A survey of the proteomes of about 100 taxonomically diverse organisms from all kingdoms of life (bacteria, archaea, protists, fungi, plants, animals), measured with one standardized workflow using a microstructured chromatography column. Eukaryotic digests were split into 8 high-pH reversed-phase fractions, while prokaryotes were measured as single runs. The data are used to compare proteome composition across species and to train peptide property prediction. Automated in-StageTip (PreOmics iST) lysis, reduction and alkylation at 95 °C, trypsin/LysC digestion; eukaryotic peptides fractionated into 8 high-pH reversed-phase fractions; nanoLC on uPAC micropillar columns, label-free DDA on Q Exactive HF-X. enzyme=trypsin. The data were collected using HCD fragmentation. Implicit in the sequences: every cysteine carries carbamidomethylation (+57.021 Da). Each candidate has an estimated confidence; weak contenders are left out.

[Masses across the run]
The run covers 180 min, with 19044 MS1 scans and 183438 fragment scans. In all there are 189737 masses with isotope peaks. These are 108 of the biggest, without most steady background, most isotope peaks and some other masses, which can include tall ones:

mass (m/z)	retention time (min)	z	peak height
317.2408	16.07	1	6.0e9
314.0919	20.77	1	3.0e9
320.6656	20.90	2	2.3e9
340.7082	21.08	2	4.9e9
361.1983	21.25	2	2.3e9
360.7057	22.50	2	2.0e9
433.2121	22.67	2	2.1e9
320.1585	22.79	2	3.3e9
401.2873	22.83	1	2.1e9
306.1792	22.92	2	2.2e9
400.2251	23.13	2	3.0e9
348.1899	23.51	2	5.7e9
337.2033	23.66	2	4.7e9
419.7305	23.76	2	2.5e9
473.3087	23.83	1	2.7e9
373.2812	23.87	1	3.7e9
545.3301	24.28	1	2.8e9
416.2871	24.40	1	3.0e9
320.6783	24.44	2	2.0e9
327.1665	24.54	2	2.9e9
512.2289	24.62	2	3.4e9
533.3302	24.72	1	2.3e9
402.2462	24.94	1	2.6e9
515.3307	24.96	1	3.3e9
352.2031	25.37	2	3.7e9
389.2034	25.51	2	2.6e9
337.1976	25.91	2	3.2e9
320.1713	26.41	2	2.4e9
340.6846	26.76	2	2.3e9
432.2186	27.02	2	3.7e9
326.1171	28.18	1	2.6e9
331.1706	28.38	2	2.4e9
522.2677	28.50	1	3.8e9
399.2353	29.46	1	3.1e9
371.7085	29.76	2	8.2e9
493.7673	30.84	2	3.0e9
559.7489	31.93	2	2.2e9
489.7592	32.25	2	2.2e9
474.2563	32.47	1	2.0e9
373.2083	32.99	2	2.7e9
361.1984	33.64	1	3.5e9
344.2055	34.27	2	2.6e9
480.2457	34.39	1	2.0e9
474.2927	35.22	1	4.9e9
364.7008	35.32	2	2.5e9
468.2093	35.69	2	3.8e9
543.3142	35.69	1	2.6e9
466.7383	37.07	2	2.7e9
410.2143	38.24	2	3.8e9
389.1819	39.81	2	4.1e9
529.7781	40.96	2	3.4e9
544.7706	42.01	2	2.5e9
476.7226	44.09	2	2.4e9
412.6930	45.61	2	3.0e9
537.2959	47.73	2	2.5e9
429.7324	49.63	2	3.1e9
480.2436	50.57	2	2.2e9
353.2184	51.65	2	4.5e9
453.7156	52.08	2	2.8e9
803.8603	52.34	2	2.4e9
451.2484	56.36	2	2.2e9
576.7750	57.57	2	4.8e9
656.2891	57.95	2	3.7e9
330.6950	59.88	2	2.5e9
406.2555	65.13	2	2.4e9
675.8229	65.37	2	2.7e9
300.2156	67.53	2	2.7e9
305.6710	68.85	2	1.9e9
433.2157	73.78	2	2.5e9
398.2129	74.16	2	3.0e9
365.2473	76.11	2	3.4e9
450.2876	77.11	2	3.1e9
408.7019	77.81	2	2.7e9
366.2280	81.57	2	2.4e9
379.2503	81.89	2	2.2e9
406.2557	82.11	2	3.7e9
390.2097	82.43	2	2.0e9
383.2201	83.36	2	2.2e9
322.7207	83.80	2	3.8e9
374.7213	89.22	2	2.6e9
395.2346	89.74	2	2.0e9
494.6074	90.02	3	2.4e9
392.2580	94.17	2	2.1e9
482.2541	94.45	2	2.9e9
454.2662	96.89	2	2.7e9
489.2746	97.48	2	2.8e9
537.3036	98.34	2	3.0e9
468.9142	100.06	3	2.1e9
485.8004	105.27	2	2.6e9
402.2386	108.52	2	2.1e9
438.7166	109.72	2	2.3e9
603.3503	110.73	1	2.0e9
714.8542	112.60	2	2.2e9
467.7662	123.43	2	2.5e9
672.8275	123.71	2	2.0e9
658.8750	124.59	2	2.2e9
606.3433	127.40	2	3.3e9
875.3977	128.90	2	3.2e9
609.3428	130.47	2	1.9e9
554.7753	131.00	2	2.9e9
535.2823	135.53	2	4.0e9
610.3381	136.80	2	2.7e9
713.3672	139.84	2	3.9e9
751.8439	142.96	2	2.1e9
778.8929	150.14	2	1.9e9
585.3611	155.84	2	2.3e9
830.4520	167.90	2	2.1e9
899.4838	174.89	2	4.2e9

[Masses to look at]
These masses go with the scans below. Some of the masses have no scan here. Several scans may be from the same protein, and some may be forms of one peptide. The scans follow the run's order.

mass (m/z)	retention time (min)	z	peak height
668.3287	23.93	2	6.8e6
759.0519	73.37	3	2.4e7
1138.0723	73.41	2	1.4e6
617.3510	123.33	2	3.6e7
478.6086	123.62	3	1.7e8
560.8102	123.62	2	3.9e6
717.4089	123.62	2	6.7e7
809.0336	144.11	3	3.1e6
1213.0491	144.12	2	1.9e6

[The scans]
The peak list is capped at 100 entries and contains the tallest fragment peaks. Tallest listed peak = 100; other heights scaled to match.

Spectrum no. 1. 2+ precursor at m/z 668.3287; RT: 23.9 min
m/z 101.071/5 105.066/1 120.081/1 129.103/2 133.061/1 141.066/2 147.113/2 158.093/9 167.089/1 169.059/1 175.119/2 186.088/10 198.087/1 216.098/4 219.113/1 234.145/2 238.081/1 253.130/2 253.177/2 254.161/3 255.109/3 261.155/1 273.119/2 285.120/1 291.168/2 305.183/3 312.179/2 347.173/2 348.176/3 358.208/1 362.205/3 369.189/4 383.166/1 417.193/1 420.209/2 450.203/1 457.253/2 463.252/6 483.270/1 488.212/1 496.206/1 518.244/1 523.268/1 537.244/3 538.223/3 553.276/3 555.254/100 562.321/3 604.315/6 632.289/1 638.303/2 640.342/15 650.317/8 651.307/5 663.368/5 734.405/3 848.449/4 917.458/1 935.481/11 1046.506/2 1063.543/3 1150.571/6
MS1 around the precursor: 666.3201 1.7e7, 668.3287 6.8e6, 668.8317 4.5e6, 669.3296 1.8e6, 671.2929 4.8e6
Putative peptide: NASQSNATVTGASK
Confidence in the match: 99%
What each peak is:
y1 147.113
y2 234.145
y3 305.183
y4 362.205
y5 463.252
y6 562.321
y7 663.368
y8 734.405
y9 848.449
y10 935.481
y11 1063.543
y12 1150.571
b2 186.088
b3 273.119
b5 488.212
y1-H2O 129.103
y11-NH3 1046.506
y11-H2O++ 523.268
b2-NH3 169.059
b3-H2O 255.109
b4-H2O 383.166
a2 158.093
internal GAS-H2O 198.087
internal GAS 216.098
imm. Q 101.071

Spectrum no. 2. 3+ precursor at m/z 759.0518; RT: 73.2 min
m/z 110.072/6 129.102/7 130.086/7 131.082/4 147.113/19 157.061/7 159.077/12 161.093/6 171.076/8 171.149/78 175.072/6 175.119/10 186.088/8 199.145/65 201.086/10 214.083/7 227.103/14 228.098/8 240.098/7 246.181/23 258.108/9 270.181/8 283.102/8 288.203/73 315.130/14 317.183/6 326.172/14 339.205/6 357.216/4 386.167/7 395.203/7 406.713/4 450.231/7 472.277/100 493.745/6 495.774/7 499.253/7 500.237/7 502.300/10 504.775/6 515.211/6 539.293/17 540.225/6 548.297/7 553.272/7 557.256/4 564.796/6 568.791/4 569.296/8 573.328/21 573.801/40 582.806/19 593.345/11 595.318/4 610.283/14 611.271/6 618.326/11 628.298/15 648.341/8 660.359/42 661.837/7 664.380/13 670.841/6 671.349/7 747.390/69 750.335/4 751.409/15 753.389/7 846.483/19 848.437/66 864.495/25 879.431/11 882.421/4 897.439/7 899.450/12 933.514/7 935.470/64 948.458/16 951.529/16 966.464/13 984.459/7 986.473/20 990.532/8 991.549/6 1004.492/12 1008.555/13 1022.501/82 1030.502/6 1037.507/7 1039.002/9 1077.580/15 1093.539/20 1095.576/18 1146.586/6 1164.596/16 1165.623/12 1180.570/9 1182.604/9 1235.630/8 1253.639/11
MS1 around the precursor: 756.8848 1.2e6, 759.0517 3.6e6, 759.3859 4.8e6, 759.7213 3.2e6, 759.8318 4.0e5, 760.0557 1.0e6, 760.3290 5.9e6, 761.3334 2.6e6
Putative peptide: VVASVHASISGSSASSTSSTPEVK
Confidence in the match: 99%
What each peak is:
y1 147.113
y2 246.181
y4 472.277
y5 573.328
y6 660.359
y7 747.390
y8 848.437
y9 935.470
y10 1022.501
y11 1093.539
y12 1180.570
y22++ 1039.002
b2 199.145
b3 270.181
b4 357.216
b6 593.345
b7 664.380
b8 751.409
b9 864.495
b10 951.529
b11 1008.555
b11++ 504.775
b12 1095.576
b12++ 548.297
b13 1182.604
b14 1253.639
b15++ 670.841
y1-H2O 129.102
y1-NH3 130.086
y10-H2O 1004.492
y22-NH3++ 1030.502
b4-H2O 339.205
b9-H2O 846.483
b10-H2O 933.514
b11-H2O 990.532
b11-H2O++ 495.774
b12-H2O 1077.580
b12-H2O++ 539.293
b13-H2O 1164.596
b13-H2O++ 582.806
b14-H2O 1235.630
b14-H2O++ 618.326
b15-H2O++ 661.837
a2 171.149
internal AS-CO 131.082
internal SS-H2O 157.061
internal AS 159.077
internal SS 175.072
internal PE 227.103
internal PEV 326.172
internal ASVH 395.203
imm. H 110.072
b15++ isotope 671.349

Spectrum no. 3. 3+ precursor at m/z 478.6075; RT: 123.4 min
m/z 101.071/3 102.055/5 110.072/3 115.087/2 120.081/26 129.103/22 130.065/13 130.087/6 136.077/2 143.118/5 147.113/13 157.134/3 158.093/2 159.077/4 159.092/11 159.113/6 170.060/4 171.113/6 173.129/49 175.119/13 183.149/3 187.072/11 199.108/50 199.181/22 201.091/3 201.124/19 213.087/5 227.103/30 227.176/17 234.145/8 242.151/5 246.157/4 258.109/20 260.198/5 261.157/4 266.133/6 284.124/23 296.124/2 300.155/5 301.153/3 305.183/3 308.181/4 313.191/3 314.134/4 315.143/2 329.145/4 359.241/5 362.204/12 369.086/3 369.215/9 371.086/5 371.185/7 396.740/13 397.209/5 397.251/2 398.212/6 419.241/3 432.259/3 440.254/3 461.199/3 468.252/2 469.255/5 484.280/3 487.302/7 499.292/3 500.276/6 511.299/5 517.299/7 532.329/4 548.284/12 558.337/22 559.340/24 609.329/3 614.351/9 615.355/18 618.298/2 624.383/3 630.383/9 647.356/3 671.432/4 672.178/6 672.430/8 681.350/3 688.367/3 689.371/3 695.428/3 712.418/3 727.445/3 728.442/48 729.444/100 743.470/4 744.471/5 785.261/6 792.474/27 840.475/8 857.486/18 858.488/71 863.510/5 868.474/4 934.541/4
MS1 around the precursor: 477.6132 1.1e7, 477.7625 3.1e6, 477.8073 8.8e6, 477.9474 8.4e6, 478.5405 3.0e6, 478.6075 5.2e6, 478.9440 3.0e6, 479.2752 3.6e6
Putative peptide: SLLGEAAPALHLNK
Confidence in the match: 99%
What each peak is:
y1 147.113
y2 261.157
y4 511.299
y5 624.383
y7 792.474
y7++ 396.740
y8 863.510
y8++ 432.259
y9 934.541
b2 201.124
b5 500.276
y1-H2O 129.103
y1-NH3 130.087
a2 173.129
imm. E 102.055
imm. H 110.072

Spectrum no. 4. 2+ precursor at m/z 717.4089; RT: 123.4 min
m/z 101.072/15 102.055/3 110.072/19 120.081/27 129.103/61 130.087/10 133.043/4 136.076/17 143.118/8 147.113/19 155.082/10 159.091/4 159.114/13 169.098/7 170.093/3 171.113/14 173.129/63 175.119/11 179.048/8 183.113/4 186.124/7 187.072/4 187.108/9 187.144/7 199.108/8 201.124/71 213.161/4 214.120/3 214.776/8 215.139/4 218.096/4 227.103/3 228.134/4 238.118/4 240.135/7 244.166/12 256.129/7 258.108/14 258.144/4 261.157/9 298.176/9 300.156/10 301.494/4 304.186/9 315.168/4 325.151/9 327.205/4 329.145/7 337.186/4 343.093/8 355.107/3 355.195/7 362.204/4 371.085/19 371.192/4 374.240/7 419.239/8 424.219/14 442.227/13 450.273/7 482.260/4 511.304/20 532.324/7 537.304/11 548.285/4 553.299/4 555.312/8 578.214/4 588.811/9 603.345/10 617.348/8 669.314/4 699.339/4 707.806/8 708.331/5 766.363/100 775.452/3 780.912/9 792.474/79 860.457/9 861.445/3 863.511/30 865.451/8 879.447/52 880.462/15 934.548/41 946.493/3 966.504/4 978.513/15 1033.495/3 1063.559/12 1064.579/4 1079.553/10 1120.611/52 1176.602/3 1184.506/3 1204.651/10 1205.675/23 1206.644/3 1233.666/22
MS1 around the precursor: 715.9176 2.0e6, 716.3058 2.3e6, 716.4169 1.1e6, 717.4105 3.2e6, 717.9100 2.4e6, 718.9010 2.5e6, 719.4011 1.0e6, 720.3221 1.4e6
The same neutral mass as scan 3, at another charge and at about the same time. Recurring here: scan 3's b2, y1, y2, y4, y7, y8 and y9.
Putative peptide: SLLGEAAPALHLNK
Confidence in the match: 99%
What each peak is:
y1 147.113
y2 261.157
y3 374.240
y4 511.304
y7 792.474
y8 863.511
y9 934.548
y11 1120.611
y12++ 617.348
b2 201.124
y1-H2O 129.103
y1-NH3 130.087
y7-NH3 775.452
b2-H2O 183.113
b5-H2O 482.260
b6-H2O 553.299
a2 173.129
internal AAP 240.135
internal GEA 258.108
internal LGE 300.156
internal GEAA 329.145
internal LGEA 371.192
internal PALH 419.239
internal PALHL 532.324
imm. E 102.055
imm. H 110.072

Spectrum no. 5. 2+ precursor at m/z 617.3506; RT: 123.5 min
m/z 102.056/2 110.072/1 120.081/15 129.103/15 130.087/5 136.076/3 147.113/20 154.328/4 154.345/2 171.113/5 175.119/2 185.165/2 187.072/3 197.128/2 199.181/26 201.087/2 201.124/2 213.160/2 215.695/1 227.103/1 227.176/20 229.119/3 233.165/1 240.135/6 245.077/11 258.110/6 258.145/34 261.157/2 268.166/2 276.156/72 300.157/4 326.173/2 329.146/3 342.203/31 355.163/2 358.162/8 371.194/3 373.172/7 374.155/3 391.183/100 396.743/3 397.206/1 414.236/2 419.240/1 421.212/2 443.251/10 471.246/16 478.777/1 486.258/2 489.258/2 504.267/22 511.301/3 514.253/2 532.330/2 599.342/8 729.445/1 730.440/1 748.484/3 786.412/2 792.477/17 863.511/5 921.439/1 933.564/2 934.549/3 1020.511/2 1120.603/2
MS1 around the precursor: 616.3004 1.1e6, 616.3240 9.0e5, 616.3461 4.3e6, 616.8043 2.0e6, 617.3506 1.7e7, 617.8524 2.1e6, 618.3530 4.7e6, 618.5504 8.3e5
Relative to scan 3, the neutral mass is about 200.11 Da lighter. Recurring here: scan 3's y1, y2, y4, y7, y7++, y8 and y9. Shifted by that mass: scan 3's b5 to 300.157 (b3 here).
Putative peptide: LGEAAPALHLNK
Confidence in the match: 90%
What each peak is:
y1 147.113
y2 261.157
y4 511.301
y7 792.477
y7++ 396.743
y8 863.511
y9 934.549
y11 1120.603
b2 171.113
b3 300.157
b4 371.194
y1-H2O 129.103
y1-NH3 130.087
imm. E 102.056
imm. H 110.072

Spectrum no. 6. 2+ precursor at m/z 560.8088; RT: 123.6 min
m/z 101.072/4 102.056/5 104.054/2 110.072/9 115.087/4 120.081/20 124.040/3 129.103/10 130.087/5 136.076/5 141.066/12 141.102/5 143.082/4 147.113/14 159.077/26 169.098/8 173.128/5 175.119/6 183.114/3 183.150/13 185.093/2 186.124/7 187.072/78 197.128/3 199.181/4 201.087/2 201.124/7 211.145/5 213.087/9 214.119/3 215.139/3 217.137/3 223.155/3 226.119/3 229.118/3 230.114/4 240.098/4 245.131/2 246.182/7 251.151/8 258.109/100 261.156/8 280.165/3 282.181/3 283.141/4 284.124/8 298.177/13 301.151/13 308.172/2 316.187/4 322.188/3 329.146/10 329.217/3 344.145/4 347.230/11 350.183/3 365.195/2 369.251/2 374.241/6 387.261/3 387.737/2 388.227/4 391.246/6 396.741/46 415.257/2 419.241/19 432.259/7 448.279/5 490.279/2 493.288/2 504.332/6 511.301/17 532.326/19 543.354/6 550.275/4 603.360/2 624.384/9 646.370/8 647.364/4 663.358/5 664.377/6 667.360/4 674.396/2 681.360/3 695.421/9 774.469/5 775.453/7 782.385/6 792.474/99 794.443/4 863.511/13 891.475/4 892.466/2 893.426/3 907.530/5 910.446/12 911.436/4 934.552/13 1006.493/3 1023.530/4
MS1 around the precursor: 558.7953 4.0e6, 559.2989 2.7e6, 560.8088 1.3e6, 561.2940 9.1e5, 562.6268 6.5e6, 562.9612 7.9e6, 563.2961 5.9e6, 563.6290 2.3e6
Relative to scan 5, the neutral mass is about 113.08 Da lighter. The peaks in common include that scan's y1, y2, y4, y7, y7++, y8 and y9. Moved by the same mass: scan 5's b3 to 187.072 (b2 here), b4 to 258.109 (b3 here).
Putative peptide: GEAAPALHLNK
Confidence in the match: 99%
What each peak is:
y1 147.113
y2 261.156
y3 374.241
y4 511.301
y5 624.384
y6 695.421
y7 792.474
y7++ 396.741
y8 863.511
y8++ 432.259
y9 934.552
b2 187.072
b3 258.109
b4 329.146
y1-H2O 129.103
y1-NH3 130.087
y4-H2O 493.288
y7-NH3 775.453
y7-NH3++ 388.227
b3-H2O 240.098
a2 159.077
a3 230.114
a4 301.151
internal AA-CO 115.087
internal AP-CO 141.102
internal AA 143.082
internal AP 169.098
internal EA 201.087
internal LH-CO 223.155
internal LH 251.151
internal PAL 282.181
internal ALH 322.188
internal HLN 365.195
internal PALH 419.241
internal PALHL 532.326
internal PALHLN 646.370
imm. E 102.056
imm. H 110.072

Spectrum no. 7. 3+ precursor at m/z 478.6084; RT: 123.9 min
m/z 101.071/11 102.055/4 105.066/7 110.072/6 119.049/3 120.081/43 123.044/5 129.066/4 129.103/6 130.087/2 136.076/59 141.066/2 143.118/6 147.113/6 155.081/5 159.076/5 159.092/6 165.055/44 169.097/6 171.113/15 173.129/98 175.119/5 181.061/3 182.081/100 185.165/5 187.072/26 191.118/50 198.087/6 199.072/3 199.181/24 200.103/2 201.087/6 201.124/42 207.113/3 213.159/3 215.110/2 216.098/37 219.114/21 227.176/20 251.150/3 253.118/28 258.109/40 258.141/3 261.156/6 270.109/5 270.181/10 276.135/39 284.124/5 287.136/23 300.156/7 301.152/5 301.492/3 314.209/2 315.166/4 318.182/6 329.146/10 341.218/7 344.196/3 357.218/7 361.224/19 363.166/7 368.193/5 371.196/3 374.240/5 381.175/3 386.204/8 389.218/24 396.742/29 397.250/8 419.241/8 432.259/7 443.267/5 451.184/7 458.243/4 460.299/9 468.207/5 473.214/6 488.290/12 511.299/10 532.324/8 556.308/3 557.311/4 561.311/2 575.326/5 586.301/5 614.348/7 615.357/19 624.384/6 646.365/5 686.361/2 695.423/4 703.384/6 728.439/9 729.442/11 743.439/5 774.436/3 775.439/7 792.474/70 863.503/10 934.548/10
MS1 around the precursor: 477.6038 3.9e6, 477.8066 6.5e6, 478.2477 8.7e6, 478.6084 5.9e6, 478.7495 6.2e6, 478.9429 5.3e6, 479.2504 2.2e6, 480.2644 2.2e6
Same neutral mass as scan 4, in a different charge state and at about the same time. The peaks in common include scan 4's b2, y1, y2, y3, y4, y7, y8 and y9.
Putative peptide: SLLGEAAPALHLNK
Confidence in the match: 99%
What each peak is:
y1 147.113
y2 261.156
y3 374.240
y4 511.299
y5 624.384
y6 695.423
y7 792.474
y7++ 396.742
y8 863.503
y8++ 432.259
y9 934.548
b2 201.124
b3 314.209
y1-H2O 129.103
y1-NH3 130.087
y3-NH3 357.218
a2 173.129
internal GEA 258.109
internal LGE 300.156
internal GEAA 329.146
internal LGEA 371.196
internal PALH 419.241
internal PALHL 532.324
internal PALHLN 646.365
imm. E 102.055
imm. H 110.072

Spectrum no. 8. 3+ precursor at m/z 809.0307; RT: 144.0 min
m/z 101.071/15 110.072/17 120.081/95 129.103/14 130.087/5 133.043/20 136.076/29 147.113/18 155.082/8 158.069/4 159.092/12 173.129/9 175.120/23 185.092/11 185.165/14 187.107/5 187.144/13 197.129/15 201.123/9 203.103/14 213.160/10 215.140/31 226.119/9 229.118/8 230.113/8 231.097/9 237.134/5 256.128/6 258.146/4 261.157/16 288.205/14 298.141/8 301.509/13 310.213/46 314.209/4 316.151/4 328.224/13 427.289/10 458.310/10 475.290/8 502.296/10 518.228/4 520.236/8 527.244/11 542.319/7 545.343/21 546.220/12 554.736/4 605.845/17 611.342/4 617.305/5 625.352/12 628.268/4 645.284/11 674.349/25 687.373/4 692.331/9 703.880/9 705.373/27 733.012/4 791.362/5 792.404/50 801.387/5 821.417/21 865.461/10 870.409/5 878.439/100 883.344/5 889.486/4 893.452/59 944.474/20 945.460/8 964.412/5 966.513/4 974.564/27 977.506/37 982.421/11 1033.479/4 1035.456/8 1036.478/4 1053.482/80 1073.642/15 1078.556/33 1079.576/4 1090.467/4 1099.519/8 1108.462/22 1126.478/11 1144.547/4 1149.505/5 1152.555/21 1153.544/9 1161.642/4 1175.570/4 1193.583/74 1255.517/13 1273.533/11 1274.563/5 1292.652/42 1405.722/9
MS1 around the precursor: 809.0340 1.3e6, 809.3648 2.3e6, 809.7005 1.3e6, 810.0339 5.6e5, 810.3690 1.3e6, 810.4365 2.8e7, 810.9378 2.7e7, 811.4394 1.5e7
Putative peptide: GPTYTDM[Oxidation]TVGSFVCTSCSGILR
Confidence in the match: 99%
What each peak is:
y1 175.120
y2 288.205
y4 458.310
y5 545.343
y6 705.373
y7 792.404
y8 893.452
y9 1053.482
y9++ 527.244
y10 1152.555
b2 155.082
b3 256.128
b5 520.236
b8 883.344
b9 982.421
b11 1126.478
b12 1273.533
b9-H2O 964.412
b11-H2O 1108.462
b12-H2O 1255.517
internal TVG 258.146
imm. F 120.081
imm. C(cam) 133.043
imm. Y 136.076

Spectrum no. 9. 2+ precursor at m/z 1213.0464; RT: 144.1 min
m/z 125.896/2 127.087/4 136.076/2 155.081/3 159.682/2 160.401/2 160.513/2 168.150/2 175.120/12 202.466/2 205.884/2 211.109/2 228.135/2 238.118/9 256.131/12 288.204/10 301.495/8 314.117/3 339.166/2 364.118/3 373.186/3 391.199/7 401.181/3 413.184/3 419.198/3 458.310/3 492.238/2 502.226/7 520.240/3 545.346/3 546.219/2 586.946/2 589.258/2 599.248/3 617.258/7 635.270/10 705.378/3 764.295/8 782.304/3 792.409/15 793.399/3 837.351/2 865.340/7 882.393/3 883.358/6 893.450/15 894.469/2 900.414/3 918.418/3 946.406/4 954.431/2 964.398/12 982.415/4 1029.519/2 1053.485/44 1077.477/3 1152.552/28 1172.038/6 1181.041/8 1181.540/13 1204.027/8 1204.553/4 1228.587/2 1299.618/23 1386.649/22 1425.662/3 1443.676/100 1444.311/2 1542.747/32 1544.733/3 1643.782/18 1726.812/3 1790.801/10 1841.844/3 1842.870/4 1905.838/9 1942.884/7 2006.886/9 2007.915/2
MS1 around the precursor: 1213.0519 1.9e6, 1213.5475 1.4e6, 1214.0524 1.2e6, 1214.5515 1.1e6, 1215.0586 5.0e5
The same neutral mass as scan 8, at another charge and at about the same time. Shared peaks include scan 8's y2, y4, y5, y6, y7, y8, y9 and y10.
Putative peptide: GPTYTDM[Oxidation]TVGSFVCTSCSGILR
Confidence in the match: 99%
What each peak is:
y1 175.120
y2 288.204
y4 458.310
y5 545.346
y6 705.378
y7 792.409
y8 893.450
y9 1053.485
y10 1152.552
y11 1299.618
y12 1386.649
y13 1443.676
y14 1542.747
y15 1643.782
y16 1790.801
y17 1905.838
y18 2006.886
b2 155.081
b3 256.131
b4 419.198
b5 520.240
b6 635.270
b7 782.304
b8 883.358
b9 982.415
y13-H2O 1425.662
b3-H2O 238.118
b4-H2O 401.181
b5-H2O 502.226
b6-H2O 617.258
b7-H2O 764.295
b8-H2O 865.340
b9-CH4SO 918.418
b9-H2O 964.398
a2 127.087
a3 228.135
a4 391.199
a9 954.431
prec-CH4SO++ 1181.041
prec-H2O++ 1204.027
prec-NH3++ 1204.553
internal TDM[Oxidation] 364.118
imm. Y 136.076
prec-CH4SO++ isotope 1181.540

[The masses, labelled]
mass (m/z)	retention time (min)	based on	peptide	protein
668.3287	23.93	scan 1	NASQSNATVTGASK	AGFG1
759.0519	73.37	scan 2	VVASVHASISGSSASSTSSTPEVK	AGFG1
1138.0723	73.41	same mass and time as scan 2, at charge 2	VVASVHASISGSSASSTSSTPEVK	AGFG1
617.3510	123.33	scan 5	LGEAAPALHLNK	AGFG1
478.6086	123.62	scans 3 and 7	SLLGEAAPALHLNK	AGFG1
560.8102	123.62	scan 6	GEAAPALHLNK	AGFG1
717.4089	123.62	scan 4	SLLGEAAPALHLNK	AGFG1
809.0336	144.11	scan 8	GPTYTDM[Oxidation]TVGSFVCTSCSGILR	AGFG1
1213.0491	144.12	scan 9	GPTYTDM[Oxidation]TVGSFVCTSCSGILR	AGFG1

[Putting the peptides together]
- Scans 1, 2, 3, 4, 5, 6, 7, 8 and 9: 6 peptides of Arf-GAP domain and FG repeat-containing protein 1 (AGFG1, A0A1D5P882). These scans cover residues 36-57, 135-158, 162-175 and 325-338 of its 604 residues.